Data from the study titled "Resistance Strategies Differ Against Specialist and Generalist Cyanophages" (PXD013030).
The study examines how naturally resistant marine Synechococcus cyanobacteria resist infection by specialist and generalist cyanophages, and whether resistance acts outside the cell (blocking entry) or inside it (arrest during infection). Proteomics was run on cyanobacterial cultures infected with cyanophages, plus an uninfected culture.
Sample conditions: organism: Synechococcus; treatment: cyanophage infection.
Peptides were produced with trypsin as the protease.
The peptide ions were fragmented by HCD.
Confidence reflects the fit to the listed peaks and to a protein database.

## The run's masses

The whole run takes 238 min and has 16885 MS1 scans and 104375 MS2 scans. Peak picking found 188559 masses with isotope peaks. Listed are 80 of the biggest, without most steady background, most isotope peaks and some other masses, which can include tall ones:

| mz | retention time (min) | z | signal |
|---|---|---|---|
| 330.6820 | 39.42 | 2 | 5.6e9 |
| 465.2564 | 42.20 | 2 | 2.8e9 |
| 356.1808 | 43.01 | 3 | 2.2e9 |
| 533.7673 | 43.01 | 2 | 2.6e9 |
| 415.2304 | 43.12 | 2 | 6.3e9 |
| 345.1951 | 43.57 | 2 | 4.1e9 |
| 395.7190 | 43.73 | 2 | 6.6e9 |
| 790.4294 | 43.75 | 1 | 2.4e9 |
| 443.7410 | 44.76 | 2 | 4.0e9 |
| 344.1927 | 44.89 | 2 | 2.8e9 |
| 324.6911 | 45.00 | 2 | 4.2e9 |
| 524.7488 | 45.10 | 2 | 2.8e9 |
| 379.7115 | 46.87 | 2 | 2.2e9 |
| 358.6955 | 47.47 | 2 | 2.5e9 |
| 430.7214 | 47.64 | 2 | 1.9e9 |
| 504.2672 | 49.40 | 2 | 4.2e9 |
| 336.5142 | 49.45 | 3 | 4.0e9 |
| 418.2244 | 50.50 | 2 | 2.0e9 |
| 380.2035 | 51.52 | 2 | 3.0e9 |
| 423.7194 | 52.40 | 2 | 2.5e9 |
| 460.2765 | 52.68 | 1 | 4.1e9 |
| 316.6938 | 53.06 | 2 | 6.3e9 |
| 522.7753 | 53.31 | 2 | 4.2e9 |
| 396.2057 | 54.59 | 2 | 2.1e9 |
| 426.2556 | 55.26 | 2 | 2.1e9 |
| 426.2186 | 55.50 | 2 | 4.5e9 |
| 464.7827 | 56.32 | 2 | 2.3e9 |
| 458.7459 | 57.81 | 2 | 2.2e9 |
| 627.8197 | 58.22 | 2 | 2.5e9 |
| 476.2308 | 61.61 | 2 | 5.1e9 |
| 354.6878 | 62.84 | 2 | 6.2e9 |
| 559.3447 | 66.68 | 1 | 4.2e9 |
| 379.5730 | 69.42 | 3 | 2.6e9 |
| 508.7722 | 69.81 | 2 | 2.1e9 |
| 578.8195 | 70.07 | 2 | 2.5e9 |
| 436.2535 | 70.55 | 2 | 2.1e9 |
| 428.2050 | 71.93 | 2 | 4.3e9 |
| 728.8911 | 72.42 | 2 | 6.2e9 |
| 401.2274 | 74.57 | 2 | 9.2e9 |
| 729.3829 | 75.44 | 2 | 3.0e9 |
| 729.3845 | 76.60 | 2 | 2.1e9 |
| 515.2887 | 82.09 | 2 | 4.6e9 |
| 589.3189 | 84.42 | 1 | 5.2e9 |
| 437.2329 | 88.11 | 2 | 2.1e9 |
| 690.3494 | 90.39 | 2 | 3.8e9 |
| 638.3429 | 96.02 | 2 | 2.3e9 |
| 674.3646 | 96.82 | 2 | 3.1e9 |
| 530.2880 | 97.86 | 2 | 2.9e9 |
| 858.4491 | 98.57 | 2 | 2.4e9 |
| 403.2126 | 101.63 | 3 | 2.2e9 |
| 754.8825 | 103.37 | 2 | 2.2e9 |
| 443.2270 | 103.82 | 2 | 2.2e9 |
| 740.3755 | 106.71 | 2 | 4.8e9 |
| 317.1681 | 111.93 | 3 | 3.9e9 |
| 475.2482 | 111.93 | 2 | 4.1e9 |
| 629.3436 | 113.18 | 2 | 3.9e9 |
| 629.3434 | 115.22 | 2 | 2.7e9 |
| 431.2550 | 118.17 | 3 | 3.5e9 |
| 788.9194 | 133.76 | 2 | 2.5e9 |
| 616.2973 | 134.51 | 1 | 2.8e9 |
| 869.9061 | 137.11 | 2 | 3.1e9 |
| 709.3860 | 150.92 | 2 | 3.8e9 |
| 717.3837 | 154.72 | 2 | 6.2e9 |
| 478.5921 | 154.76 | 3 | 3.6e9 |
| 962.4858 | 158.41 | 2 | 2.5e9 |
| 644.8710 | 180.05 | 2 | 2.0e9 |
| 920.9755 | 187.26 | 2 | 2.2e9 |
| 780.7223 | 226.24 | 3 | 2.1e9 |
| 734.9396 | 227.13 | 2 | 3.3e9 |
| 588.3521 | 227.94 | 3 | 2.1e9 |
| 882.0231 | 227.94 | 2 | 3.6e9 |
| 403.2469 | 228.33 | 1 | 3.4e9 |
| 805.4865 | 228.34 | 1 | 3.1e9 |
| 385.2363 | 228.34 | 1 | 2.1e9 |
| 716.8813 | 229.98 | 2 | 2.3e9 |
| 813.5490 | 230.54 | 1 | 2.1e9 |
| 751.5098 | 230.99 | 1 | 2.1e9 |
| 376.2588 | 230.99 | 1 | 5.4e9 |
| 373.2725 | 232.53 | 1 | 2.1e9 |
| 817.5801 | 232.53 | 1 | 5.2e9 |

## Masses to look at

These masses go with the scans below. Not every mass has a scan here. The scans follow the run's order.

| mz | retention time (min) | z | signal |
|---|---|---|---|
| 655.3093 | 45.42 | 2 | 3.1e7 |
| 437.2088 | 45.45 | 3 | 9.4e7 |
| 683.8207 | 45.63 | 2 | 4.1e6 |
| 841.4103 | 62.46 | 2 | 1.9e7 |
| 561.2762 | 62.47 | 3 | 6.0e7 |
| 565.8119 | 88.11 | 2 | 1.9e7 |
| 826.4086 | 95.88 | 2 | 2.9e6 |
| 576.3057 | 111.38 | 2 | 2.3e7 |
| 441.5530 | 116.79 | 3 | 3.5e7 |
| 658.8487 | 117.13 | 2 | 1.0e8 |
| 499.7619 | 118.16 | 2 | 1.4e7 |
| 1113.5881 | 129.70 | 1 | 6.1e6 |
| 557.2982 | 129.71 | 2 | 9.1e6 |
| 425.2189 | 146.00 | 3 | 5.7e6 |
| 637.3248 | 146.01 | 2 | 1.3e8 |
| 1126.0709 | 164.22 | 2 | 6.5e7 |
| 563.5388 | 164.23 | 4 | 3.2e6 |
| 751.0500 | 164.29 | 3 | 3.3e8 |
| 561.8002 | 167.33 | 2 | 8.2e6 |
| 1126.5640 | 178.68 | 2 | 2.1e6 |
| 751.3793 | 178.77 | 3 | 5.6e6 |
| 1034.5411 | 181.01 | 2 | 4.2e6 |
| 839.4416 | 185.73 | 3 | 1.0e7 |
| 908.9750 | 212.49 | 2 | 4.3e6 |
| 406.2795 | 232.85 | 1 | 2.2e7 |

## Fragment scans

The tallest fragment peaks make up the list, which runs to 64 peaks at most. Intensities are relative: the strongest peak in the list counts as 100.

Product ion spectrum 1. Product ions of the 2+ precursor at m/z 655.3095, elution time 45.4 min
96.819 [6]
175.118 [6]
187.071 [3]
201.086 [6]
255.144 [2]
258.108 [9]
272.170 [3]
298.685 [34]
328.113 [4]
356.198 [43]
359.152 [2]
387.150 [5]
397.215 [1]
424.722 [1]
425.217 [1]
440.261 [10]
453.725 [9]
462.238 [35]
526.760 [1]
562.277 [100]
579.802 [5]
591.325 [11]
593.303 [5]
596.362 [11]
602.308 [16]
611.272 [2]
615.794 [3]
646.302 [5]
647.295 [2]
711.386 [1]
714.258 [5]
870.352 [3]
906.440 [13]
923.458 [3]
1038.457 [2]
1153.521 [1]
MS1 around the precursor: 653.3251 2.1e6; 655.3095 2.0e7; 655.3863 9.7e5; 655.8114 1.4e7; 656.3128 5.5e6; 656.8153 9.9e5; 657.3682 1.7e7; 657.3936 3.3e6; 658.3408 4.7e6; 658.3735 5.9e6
Proposed sequence: ADAEPDDRPAPR
Certainty: very high
Competing matches: -
Fragment assignments: 175.118 -> y1 | 272.170 -> y2 | 440.261 -> y4 | 596.362 -> y5 | 711.386 -> y6 | 356.198 -> y6^2 | 462.238 -> y8^2 | 526.760 -> y9^2 | 562.277 -> y10^2 | 187.071 -> b2 | 258.108 -> b3 | 387.150 -> b4 | 714.258 -> b7 | 870.352 -> b8 | 1038.457 -> b10 | 255.144 -> y2-NH3 | 906.440 -> y8-NH3 | 453.725 -> y8-NH3^2 | 611.272 -> y11-NH3^2 | 646.302 -> p-H2O^2 | 201.086 -> internal-AE | 328.113 -> internal-PDD

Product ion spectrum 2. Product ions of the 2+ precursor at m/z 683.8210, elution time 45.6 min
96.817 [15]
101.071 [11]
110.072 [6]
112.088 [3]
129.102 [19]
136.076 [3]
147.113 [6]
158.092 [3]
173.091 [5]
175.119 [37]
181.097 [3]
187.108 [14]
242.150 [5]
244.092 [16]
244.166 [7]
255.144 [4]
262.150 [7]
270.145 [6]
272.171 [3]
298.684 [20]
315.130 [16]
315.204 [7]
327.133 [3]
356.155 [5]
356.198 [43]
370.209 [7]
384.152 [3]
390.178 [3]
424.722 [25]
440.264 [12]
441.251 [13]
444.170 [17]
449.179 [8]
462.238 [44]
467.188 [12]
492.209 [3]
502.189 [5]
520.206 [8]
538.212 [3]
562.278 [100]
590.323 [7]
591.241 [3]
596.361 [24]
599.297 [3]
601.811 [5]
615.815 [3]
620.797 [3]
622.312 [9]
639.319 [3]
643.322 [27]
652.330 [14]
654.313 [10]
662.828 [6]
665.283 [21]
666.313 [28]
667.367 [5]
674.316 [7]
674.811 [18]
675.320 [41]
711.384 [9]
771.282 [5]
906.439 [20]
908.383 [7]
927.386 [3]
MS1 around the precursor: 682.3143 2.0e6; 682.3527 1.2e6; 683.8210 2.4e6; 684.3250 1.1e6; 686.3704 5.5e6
Against scan 1, this peptide measures about 57.02 Da heavier. Shared peaks include that scan's y1, y2, y4, y5, y6, y6^2, y8^2 and y10^2. Moved by the same mass: scan 1's b2 to 244.092, b3 to 315.130, b4 to 444.170, b7 to 771.282, b8 to 927.386.
Proposed sequence: [Carbamidomethyl]-ADAEPDDRPAPR
Certainty: moderate
Competing matches: AD[Carbamidomethyl]AEPDDRPAPR - very low
Localization is not certain.
Fragment assignments (first sequence): 175.119 -> y1 | 272.171 -> y2 | 440.264 -> y4 | 596.361 -> y5 | 711.384 -> y6 | 356.198 -> y6^2 | 462.238 -> y8^2 | 562.278 -> y10^2 | 244.092 -> b2 | 315.130 -> b3 | 444.170 -> b4 | 771.282 -> b7 | 927.386 -> b8 | 158.092 -> y1-NH3 | 255.144 -> y2-NH3 | 906.439 -> y8-NH3 | 101.071 -> a1 | 674.811 -> p-H2O^2 | 112.088 -> immonium R-NH3

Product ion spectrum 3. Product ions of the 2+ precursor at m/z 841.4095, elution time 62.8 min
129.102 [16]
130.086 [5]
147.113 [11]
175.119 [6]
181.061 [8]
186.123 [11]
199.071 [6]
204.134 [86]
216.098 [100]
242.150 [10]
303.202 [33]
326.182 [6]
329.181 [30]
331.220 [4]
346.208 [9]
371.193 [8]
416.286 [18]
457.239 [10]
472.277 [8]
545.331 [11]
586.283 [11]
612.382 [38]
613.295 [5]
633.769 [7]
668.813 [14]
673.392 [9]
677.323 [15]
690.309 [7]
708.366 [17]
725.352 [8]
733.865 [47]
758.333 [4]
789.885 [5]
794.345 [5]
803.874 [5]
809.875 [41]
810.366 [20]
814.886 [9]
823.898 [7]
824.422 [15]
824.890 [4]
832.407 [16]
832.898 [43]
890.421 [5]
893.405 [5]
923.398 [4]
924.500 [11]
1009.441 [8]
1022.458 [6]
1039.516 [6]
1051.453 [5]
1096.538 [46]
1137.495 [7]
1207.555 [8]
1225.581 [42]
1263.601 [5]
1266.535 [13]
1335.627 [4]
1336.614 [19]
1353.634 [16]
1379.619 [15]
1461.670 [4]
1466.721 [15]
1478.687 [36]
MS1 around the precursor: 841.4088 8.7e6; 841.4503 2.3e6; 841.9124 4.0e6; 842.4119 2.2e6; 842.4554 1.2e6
Proposed sequence: SQLQEGDNHQELVGK
Certainty: very high
Competing matches: -
Fragment assignments: 147.113 -> y1 | 204.134 -> y2 | 303.202 -> y3 | 416.286 -> y4 | 545.331 -> y5 | 673.392 -> y6 | 1039.516 -> y9 | 1096.538 -> y10 | 1225.581 -> y11 | 613.295 -> y11^2 | 1353.634 -> y12 | 677.323 -> y12^2 | 1466.721 -> y13 | 733.865 -> y13^2 | 216.098 -> b2 | 329.181 -> b3 | 457.239 -> b4 | 586.283 -> b5 | 758.333 -> b7 | 1009.441 -> b9 | 1137.495 -> b10 | 1266.535 -> b11 | 633.769 -> b11^2 | 1379.619 -> b12 | 690.309 -> b12^2 | 1478.687 -> b13 | 129.102 -> y1-H2O | 130.086 -> y1-NH3 | 186.123 -> y2-H2O | 1335.627 -> y12-H2O | 1336.614 -> y12-NH3 | 668.813 -> y12-NH3^2 | 725.352 -> y13-NH3^2 | 199.071 -> b2-NH3 | 1461.670 -> b13-NH3 | 832.407 -> p-H2O^2 | 832.898 -> p-NH3^2 | 242.150 -> internal-QL | 371.193 -> internal-LQE

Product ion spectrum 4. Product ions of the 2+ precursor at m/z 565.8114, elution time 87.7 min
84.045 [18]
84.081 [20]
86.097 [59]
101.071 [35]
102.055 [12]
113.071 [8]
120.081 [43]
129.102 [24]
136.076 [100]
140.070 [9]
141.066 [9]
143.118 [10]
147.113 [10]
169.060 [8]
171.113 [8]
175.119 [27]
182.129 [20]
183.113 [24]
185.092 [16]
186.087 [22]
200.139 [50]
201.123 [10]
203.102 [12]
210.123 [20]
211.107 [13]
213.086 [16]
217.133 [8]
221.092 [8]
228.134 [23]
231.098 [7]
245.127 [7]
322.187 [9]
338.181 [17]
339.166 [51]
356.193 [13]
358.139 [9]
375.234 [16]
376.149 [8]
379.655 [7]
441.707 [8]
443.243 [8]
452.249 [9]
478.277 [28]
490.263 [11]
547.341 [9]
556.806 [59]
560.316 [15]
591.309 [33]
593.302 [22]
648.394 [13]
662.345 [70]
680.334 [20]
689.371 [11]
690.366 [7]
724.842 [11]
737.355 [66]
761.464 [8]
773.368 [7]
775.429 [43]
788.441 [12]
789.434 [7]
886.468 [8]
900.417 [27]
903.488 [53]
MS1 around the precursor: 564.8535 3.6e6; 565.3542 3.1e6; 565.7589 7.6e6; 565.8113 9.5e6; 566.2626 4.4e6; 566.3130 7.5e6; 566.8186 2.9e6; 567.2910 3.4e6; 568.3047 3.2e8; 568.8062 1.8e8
Proposed sequence: QVQIATDISR
Certainty: very high
Competing matches: -
Fragment assignments: 175.119 -> y1 | 375.234 -> y3 | 490.263 -> y4 | 591.309 -> y5 | 662.345 -> y6 | 775.429 -> y7 | 903.488 -> y8 | 452.249 -> y8^2 | 228.134 -> b2 | 356.193 -> b3 | 245.127 -> y2-NH3 | 886.468 -> y8-NH3 | 443.243 -> y8-H2O^2 | 210.123 -> b2-H2O | 211.107 -> b2-NH3 | 338.181 -> b3-H2O | 339.166 -> b3-NH3 | 101.071 -> a1 | 200.139 -> a2 | 556.806 -> p-H2O^2 | 183.113 -> internal-IS-H2O | 201.123 -> internal-IS | 84.045 -> immonium Q-NH3 | 86.097 -> immonium L/I
Apparently also in the isolation window: ETYGSDGVFR (2+), giving 231.098 -> b2 | 322.187 -> y2 | 478.277 -> y4 | 593.302 -> y5 | 680.334 -> y6 | 737.355 -> y7 | 900.417 -> y8

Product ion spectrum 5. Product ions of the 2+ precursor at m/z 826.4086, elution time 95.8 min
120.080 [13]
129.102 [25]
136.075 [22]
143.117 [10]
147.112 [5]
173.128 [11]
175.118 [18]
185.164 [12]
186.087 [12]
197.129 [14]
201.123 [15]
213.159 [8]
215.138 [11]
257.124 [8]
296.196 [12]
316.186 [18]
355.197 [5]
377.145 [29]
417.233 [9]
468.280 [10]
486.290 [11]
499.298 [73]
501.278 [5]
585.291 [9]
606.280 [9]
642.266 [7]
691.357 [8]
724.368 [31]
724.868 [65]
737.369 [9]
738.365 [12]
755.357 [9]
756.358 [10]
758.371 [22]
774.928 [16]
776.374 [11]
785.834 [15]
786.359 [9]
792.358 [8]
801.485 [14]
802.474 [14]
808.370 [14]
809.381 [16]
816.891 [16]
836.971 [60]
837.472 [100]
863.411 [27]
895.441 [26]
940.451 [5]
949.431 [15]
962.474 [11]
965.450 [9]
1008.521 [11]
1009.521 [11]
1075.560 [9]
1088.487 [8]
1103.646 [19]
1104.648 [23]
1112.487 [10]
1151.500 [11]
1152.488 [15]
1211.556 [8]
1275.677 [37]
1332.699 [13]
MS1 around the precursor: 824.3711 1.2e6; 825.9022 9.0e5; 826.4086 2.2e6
Proposed sequence: SDPDNLLHGSDPQVR selected as M+2
Certainty: high
Competing matches: -
Fragment assignments: 175.118 -> y1 | 499.298 -> y4 | 758.371 -> y7 | 895.441 -> y8 | 1008.521 -> y9 | 724.368 -> y13^2 | 642.266 -> b6 | 755.357 -> b7 | 949.431 -> b9 | 1151.500 -> b11 | 816.891 -> p-NH3^2 | 724.868 -> y13^2 isotope | 756.358 -> b7 isotope | 1009.521 -> y9 isotope

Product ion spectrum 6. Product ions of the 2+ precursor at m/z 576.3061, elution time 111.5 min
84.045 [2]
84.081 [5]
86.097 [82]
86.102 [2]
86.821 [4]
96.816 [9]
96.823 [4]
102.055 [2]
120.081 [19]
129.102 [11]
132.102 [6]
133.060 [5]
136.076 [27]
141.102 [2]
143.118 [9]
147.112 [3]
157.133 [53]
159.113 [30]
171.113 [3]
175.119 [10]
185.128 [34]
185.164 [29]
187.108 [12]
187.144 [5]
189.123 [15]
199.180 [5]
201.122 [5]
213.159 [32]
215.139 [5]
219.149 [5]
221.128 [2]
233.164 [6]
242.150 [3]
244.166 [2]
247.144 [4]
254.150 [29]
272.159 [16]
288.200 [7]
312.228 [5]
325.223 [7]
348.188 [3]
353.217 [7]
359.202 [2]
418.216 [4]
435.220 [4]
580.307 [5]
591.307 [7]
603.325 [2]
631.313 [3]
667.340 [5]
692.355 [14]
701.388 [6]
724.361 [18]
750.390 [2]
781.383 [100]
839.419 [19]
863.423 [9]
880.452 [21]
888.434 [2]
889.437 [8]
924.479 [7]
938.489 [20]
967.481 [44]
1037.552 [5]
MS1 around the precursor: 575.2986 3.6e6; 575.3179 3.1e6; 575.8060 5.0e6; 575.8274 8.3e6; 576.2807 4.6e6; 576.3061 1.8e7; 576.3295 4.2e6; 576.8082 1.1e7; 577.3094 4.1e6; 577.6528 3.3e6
Proposed sequence: ALSVGGSYELR
Certainty: very high
Competing matches: -
Fragment assignments: 175.119 -> y1 | 288.200 -> y2 | 580.307 -> y4 | 667.340 -> y5 | 724.361 -> y6 | 781.383 -> y7 | 880.452 -> y8 | 967.481 -> y9 | 185.128 -> b2 | 272.159 -> b3 | 863.423 -> y8-NH3 | 254.150 -> b3-H2O | 353.217 -> b4-H2O | 157.133 -> a2 | 244.166 -> a3 | 159.113 -> internal-SV-CO | 187.108 -> internal-SV | 201.122 -> internal-LS | 84.045 -> immonium E-H2O | 86.097 -> immonium L/I | 102.055 -> immonium E | 136.076 -> immonium Y

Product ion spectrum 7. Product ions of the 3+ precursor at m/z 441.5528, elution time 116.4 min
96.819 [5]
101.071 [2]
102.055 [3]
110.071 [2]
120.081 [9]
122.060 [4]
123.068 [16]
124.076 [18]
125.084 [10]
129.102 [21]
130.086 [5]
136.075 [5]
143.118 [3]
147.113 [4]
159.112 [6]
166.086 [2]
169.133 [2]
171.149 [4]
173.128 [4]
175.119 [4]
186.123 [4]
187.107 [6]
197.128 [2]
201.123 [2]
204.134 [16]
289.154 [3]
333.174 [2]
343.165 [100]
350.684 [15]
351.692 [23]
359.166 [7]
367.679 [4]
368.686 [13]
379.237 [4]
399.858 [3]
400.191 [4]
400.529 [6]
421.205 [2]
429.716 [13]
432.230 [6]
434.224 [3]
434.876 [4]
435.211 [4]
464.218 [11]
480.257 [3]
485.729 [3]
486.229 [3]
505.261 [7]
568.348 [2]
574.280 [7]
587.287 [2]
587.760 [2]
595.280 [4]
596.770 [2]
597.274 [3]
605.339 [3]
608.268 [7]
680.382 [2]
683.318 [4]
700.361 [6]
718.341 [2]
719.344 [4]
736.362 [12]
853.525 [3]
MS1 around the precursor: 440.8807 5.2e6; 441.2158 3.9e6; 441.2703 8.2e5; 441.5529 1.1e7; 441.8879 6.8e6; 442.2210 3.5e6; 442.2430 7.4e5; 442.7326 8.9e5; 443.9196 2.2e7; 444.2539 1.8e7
Proposed sequence: unknown

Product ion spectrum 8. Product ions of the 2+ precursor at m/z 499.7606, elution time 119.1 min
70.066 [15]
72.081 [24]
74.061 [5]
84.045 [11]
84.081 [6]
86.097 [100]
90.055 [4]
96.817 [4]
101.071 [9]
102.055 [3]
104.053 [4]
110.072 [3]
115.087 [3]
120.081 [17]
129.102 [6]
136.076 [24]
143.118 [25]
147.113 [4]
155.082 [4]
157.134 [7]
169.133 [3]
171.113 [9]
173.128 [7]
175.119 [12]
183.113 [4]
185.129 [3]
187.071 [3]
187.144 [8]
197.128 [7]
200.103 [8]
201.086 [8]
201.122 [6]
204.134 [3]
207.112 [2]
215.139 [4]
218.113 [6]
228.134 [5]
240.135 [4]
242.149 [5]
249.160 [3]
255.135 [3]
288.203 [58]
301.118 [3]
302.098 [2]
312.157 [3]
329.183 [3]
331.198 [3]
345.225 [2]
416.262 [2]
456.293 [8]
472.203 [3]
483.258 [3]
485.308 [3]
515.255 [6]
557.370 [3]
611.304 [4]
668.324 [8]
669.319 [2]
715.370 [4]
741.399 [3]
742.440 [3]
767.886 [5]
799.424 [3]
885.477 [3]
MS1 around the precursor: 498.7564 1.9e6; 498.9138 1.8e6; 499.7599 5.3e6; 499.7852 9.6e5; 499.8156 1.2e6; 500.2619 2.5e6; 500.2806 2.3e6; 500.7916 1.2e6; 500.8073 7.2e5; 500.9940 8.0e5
Proposed sequence: GIGEDPVLQA
Certainty: moderate
Competing matches: -
Fragment assignments: 90.055 -> y1 | 218.113 -> y2 | 331.198 -> y3 | 171.113 -> b2 | 228.134 -> b3 | 472.203 -> b5 | 668.324 -> b7 | 200.103 -> y2-H2O | 201.086 -> y2-NH3 | 143.118 -> a2 | 169.133 -> internal-PV-CO | 187.071 -> internal-GE | 197.128 -> internal-PV | 242.149 -> internal-LQ | 302.098 -> internal-GED | 312.157 -> internal-DPV | 70.066 -> immonium P | 72.081 -> immonium V | 84.045 -> immonium E-H2O | 86.097 -> immonium L/I | 101.071 -> immonium Q | 102.055 -> immonium E

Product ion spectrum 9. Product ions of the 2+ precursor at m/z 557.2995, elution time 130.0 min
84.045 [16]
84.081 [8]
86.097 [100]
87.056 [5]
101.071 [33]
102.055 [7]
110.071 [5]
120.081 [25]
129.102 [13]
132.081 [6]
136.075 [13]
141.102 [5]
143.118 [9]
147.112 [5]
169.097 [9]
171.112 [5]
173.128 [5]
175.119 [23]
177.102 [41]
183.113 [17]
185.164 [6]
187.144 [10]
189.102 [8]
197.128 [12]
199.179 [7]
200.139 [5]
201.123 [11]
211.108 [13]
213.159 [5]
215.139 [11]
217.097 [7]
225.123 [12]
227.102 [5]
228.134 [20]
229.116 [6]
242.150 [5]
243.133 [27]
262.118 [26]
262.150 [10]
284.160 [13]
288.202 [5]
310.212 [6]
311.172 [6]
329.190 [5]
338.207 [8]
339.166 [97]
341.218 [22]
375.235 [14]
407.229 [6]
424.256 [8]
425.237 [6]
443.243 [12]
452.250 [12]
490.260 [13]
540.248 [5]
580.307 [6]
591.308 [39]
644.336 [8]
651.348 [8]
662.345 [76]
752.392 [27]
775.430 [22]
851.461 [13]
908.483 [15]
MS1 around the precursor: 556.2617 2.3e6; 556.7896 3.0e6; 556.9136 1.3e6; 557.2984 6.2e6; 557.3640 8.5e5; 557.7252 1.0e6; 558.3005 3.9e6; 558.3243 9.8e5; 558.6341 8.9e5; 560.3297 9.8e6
Compared with scan 4, the neutral mass is about 17.02 Da lighter. Recurring here: scan 4's y1, y3, y4, y5, y6 and y7. Moved by the same mass: that scan's b2 to 211.108, b3 to 339.166.
Proposed sequence: [Gln->pyro-Glu]-QVQIATDISR
Certainty: very high
Competing matches: -
Fragment assignments: 175.119 -> y1 | 262.150 -> y2 | 375.235 -> y3 | 490.260 -> y4 | 591.308 -> y5 | 662.345 -> y6 | 775.430 -> y7 | 211.108 -> b2 | 339.166 -> b3 | 452.250 -> b4 | 644.336 -> y6-H2O | 443.243 -> y8-H2O^2 | 84.045 -> a1 | 183.113 -> a2 | 311.172 -> a3 | 424.256 -> a4 | 173.128 -> internal-IS-CO | 200.139 -> internal-VQ-CO | 201.123 -> internal-IS | 228.134 -> internal-VQ | 229.116 -> internal-DI | 242.150 -> internal-QI | 341.218 -> internal-VQI | 86.097 -> immonium L/I | 101.071 -> immonium Q

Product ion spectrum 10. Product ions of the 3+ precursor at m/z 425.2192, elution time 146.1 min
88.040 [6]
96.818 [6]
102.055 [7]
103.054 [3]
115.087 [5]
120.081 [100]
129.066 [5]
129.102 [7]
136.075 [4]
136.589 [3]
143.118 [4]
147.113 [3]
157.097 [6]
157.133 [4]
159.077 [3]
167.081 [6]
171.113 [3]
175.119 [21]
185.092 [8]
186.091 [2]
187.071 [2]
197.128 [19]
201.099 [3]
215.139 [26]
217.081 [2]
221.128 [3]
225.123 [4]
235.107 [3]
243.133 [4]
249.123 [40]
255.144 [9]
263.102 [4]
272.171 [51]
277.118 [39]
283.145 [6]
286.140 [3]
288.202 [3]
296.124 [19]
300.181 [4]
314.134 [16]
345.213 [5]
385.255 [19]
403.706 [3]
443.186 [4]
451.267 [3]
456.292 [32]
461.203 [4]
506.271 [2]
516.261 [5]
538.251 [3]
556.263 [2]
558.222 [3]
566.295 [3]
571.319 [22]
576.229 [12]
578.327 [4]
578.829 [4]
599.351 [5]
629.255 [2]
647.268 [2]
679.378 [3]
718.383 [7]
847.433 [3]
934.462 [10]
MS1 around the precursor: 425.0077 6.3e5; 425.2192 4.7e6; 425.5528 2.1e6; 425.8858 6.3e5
Proposed sequence: EIPSEFDALPR
Certainty: very high
Competing matches: -
Fragment assignments: 175.119 -> y1 | 272.171 -> y2 | 136.589 -> y2^2 | 385.255 -> y3 | 456.292 -> y4 | 571.319 -> y5 | 718.383 -> y6 | 847.433 -> y7 | 934.462 -> y8 | 516.261 -> y9^2 | 243.133 -> b2 | 556.263 -> b5 | 255.144 -> y2-NH3 | 225.123 -> b2-H2O | 538.251 -> b5-H2O | 102.055 -> a1 | 215.139 -> a2 | 157.097 -> internal-PS-CO | 159.077 -> internal-DA-CO | 167.081 -> internal-PS-H2O | 185.092 -> internal-PS | 187.071 -> internal-DA | 217.081 -> internal-SE | 235.107 -> internal-FD-CO | 249.123 -> internal-EF-CO | 263.102 -> internal-FD | 277.118 -> internal-EF | 296.124 -> internal-PSE-H2O | 314.134 -> internal-PSE | 461.203 -> internal-PSEF | 576.229 -> internal-PSEFD | 647.268 -> internal-PSEFDA | 88.040 -> immonium D | 120.081 -> immonium F

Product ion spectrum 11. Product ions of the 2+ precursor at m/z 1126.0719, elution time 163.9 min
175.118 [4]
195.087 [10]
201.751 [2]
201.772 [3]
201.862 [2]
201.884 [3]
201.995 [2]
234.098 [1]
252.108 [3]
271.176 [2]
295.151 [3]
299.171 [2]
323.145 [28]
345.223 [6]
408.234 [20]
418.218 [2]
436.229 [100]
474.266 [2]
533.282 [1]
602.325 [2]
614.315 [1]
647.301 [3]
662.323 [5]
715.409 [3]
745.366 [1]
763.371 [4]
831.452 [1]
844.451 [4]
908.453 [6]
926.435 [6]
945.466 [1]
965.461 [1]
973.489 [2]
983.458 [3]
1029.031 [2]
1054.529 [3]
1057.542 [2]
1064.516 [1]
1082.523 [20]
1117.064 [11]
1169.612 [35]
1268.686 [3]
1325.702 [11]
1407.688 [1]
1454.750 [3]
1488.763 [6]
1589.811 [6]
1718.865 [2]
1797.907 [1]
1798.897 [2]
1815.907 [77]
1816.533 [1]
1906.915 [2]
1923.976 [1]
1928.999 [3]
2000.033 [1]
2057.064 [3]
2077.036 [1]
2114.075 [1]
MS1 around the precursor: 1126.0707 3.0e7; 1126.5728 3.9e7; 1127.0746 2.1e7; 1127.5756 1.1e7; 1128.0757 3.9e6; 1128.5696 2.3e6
Proposed sequence: HGGAIPETYGVPVEEIQEGIR
Certainty: very high
Competing matches: -
Fragment assignments: 175.118 -> y1 | 345.223 -> y3 | 474.266 -> y4 | 602.325 -> y5 | 715.409 -> y6 | 844.451 -> y7 | 973.489 -> y8 | 1169.612 -> y10 | 1268.686 -> y11 | 1325.702 -> y12 | 1488.763 -> y13 | 1589.811 -> y14 | 1718.865 -> y15 | 1815.907 -> y16 | 908.453 -> y16^2 | 1928.999 -> y17 | 2000.033 -> y18 | 2057.064 -> y19 | 1029.031 -> y19^2 | 2114.075 -> y20 | 1057.542 -> y20^2 | 195.087 -> b2 | 252.108 -> b3 | 323.145 -> b4 | 436.229 -> b5 | 533.282 -> b6 | 662.323 -> b7 | 763.371 -> b8 | 926.435 -> b9 | 983.458 -> b10 | 1082.523 -> b11 | 1407.688 -> b14 | 1906.915 -> b18 | 2077.036 -> b20 | 271.176 -> y2-NH3 | 1797.907 -> y16-H2O | 234.098 -> b3-H2O | 418.218 -> b5-H2O | 745.366 -> b8-H2O | 1064.516 -> b11-H2O | 295.151 -> a4 | 408.234 -> a5 | 1054.529 -> a11 | 1117.064 -> p-H2O^2 | 299.171 -> internal-GGAI | 647.301 -> internal-PETYGV | 1798.897 -> y16-H2O isotope

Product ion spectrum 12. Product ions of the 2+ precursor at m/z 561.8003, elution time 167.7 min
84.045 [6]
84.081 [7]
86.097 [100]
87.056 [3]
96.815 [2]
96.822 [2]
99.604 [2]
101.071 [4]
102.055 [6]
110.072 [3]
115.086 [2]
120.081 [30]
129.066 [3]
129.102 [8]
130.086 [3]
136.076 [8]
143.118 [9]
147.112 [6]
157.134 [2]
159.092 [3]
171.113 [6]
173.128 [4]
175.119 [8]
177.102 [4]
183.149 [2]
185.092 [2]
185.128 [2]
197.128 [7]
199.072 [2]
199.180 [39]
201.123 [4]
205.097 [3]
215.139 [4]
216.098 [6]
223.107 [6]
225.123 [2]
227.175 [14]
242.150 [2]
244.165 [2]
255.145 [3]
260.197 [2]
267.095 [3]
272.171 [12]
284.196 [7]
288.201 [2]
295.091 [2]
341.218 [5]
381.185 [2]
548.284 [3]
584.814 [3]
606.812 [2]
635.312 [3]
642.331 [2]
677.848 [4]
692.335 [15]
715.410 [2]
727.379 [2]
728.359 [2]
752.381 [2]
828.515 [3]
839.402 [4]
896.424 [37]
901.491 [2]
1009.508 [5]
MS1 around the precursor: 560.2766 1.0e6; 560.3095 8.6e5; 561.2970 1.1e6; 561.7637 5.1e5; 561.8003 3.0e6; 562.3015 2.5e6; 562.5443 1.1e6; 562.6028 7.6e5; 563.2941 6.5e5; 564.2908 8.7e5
Proposed sequence: ILGFGSFEPR
Certainty: very high
Competing matches: -
Fragment assignments: 175.119 -> y1 | 272.171 -> y2 | 548.284 -> y4 | 635.312 -> y5 | 692.335 -> y6 | 839.402 -> y7 | 896.424 -> y8 | 1009.508 -> y9 | 227.175 -> b2 | 284.196 -> b3 | 255.145 -> y2-NH3 | 199.180 -> a2 | 143.118 -> internal-LG-CO | 171.113 -> internal-LG | 177.102 -> internal-GF-CO | 205.097 -> internal-GF | 84.045 -> immonium E-H2O | 86.097 -> immonium L/I | 102.055 -> immonium E | 120.081 -> immonium F

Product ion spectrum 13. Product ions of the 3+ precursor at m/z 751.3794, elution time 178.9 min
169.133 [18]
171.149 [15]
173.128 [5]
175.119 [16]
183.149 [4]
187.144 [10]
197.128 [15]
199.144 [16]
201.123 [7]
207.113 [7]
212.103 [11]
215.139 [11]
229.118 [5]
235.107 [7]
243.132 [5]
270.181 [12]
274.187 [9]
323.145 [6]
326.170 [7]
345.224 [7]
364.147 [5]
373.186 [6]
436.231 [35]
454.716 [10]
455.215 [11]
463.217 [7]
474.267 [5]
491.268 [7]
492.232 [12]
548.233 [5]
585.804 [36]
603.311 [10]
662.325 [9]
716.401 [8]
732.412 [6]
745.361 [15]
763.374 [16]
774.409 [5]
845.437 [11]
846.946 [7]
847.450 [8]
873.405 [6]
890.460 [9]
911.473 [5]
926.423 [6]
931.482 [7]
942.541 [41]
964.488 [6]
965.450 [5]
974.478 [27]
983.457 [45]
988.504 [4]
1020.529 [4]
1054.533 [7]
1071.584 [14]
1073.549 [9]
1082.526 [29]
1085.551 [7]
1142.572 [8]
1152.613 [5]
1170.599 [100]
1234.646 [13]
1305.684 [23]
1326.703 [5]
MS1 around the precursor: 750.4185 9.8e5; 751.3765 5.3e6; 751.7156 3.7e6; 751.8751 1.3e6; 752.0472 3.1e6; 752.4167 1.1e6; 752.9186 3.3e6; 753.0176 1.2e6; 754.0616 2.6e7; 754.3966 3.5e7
Compared with scan 11, this peptide measures about 0.99 Da heavier. Recurring here: that scan's b5, b7, b8, b10, b11, y1, y3 and y4. Moved by the same mass: that scan's y5 to 603.311, y6 to 716.401, y7 to 845.437, y8 to 974.478, y10 to 1170.599.
Proposed sequence: HGGAIPETYGVPVEEIQ[Deamidated]EGIR
Certainty: very high
Competing matches: -
Fragment assignments: 175.119 -> y1 | 345.224 -> y3 | 474.267 -> y4 | 603.311 -> y5 | 716.401 -> y6 | 845.437 -> y7 | 974.478 -> y8 | 1073.549 -> y9 | 1170.599 -> y10 | 585.804 -> y10^2 | 323.145 -> b4 | 436.231 -> b5 | 662.325 -> b7 | 763.374 -> b8 | 983.457 -> b10 | 492.232 -> b10^2 | 1082.526 -> b11 | 373.186 -> b8-H2O^2 | 454.716 -> b9-H2O^2 | 965.450 -> b10-H2O | 1054.533 -> a11 | 169.133 -> internal-VP-CO | 197.128 -> internal-VP | 201.123 -> internal-VE-CO | 215.139 -> internal-EI-CO | 229.118 -> internal-VE | 243.132 -> internal-EI | 326.170 -> internal-PVE | 455.215 -> internal-PVEE | 548.233 -> internal-PETYG

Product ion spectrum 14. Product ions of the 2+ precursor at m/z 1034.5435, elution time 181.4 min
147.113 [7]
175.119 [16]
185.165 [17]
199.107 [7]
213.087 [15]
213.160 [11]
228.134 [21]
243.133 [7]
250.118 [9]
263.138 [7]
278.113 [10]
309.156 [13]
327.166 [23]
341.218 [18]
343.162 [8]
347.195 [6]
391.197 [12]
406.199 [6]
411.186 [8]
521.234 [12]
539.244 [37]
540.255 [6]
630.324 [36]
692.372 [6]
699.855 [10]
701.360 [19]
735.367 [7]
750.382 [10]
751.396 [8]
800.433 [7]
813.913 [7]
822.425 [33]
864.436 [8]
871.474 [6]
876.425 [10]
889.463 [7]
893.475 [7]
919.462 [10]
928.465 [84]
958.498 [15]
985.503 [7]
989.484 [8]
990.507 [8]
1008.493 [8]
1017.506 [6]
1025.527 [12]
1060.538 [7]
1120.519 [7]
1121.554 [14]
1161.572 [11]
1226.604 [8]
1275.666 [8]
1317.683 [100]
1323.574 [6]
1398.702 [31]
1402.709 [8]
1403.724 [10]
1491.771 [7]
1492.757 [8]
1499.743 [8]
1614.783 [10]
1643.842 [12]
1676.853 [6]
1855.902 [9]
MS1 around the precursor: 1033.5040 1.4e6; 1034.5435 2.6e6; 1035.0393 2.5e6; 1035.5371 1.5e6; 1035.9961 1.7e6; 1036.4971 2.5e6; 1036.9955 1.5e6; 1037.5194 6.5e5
Proposed sequence: VIPDPTQPVYSAVAPWAEK
Certainty: very high
Competing matches: -
Fragment assignments: 147.113 -> y1 | 347.195 -> y3 | 630.324 -> y5 | 701.360 -> y6 | 800.433 -> y7 | 871.474 -> y8 | 958.498 -> y9 | 1121.554 -> y10 | 1317.683 -> y12 | 1643.842 -> y15 | 822.425 -> y15^2 | 928.465 -> y17^2 | 213.160 -> b2 | 751.396 -> b7 | 813.913 -> y15-NH3^2 | 919.462 -> y17-H2O^2 | 185.165 -> a2 | 1025.527 -> p-H2O^2 | 199.107 -> internal-PT | 213.087 -> internal-PD | 263.138 -> internal-VY | 309.156 -> internal-PTQ-H2O | 327.166 -> internal-PTQ | 411.186 -> internal-PDPT | 539.244 -> internal-PDPTQ

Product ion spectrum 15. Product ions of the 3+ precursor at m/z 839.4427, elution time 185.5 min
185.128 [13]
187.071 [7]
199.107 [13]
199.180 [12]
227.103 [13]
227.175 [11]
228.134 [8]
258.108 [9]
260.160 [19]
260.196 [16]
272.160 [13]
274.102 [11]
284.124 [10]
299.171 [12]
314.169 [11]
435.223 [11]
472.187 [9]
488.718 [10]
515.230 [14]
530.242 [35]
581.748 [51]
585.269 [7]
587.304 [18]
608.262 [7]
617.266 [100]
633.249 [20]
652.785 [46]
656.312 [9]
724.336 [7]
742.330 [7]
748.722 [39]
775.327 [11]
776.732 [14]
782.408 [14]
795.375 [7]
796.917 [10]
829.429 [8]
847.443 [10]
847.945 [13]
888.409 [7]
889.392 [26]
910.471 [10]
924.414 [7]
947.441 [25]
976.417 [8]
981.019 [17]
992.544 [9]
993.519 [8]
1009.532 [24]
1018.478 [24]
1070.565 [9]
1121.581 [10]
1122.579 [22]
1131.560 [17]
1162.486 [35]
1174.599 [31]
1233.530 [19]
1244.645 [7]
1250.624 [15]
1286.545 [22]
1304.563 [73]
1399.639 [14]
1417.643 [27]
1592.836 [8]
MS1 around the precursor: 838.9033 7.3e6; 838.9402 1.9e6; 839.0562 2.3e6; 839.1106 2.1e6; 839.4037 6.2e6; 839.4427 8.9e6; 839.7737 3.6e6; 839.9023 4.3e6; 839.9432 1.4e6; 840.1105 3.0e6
Proposed sequence: VATPEGPGLTPALHPFTLEPDDLK selected as M+1
Certainty: high
Competing matches: -
Fragment assignments: 260.196 -> y2 | 587.304 -> y5 | 829.429 -> y7 | 1174.599 -> y10 | 1592.836 -> y14 | 796.917 -> y14^2 | 847.443 -> y15^2 | 981.019 -> y18^2 | 1009.532 -> y19^2 | 1122.579 -> y21^2 | 748.722 -> y21^3 | 782.408 -> y22^3 | 272.160 -> b3 | 847.945 -> y15^2 isotope

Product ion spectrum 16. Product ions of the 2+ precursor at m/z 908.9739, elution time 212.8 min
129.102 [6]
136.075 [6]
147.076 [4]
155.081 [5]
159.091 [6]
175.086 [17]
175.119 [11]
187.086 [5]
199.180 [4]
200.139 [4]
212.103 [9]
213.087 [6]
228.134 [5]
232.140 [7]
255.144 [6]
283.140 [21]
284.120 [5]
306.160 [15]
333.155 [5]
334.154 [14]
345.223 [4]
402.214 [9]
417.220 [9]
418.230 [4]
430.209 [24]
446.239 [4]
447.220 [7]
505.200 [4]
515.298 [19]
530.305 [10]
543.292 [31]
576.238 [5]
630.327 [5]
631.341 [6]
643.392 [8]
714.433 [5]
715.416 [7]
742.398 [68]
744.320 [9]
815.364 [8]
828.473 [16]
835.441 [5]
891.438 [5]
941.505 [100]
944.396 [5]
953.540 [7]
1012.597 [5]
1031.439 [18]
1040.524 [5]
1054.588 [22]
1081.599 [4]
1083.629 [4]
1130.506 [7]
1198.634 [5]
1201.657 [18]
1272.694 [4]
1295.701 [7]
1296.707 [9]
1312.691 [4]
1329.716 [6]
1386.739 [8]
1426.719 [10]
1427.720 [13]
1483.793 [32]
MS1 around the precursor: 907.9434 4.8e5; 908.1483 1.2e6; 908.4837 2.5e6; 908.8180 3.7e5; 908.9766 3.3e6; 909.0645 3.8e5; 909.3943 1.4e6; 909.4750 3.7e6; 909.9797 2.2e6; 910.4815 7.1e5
Proposed sequence: FWPGGAFLPEQEIIGR
Certainty: very high
Competing matches: -
Fragment assignments: 175.119 -> y1 | 232.140 -> y2 | 345.223 -> y3 | 715.416 -> y6 | 941.505 -> y8 | 1054.588 -> y9 | 1201.657 -> y10 | 1272.694 -> y11 | 1329.716 -> y12 | 1386.739 -> y13 | 1483.793 -> y14 | 742.398 -> y14^2 | 835.441 -> y15^2 | 334.154 -> b2 | 1312.691 -> y12-NH3 | 306.160 -> a2 | 155.081 -> internal-PG | 212.103 -> internal-PGG | 283.140 -> internal-PGGA | 333.155 -> internal-GGAF | 430.209 -> internal-PGGAF | 543.292 -> internal-PGGAFL | 159.091 -> immonium W

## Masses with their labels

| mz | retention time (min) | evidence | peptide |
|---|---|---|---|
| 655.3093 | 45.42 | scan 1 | ADAEPDDRPAPR |
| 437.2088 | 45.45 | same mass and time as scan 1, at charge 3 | ADAEPDDRPAPR |
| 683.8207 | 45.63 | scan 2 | [Carbamidomethyl]-ADAEPDDRPAPR (uncertain) |
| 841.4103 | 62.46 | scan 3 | SQLQEGDNHQELVGK |
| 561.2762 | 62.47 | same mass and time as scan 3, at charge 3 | SQLQEGDNHQELVGK |
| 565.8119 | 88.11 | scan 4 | QVQIATDISR |
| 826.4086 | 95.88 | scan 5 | SDPDNLLHGSDPQVR selected as M+2 |
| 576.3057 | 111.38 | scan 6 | ALSVGGSYELR |
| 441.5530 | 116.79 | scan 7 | unlabelled |
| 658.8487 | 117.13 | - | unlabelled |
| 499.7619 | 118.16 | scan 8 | GIGEDPVLQA (uncertain) |
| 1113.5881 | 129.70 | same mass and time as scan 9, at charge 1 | [Gln->pyro-Glu]-QVQIATDISR |
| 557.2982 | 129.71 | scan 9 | [Gln->pyro-Glu]-QVQIATDISR |
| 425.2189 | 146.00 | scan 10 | EIPSEFDALPR |
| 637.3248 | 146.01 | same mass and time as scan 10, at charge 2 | EIPSEFDALPR |
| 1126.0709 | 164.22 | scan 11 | HGGAIPETYGVPVEEIQEGIR |
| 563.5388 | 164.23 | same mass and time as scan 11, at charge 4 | HGGAIPETYGVPVEEIQEGIR |
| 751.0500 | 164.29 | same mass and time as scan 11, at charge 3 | HGGAIPETYGVPVEEIQEGIR |
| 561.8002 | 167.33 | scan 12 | ILGFGSFEPR |
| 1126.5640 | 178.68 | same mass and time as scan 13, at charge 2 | HGGAIPETYGVPVEEIQ[Deamidated]EGIR |
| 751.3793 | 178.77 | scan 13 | HGGAIPETYGVPVEEIQ[Deamidated]EGIR |
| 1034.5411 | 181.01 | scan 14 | VIPDPTQPVYSAVAPWAEK |
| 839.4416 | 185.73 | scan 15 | VATPEGPGLTPALHPFTLEPDDLK selected as M+1 |
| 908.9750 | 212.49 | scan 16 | FWPGGAFLPEQEIIGR |
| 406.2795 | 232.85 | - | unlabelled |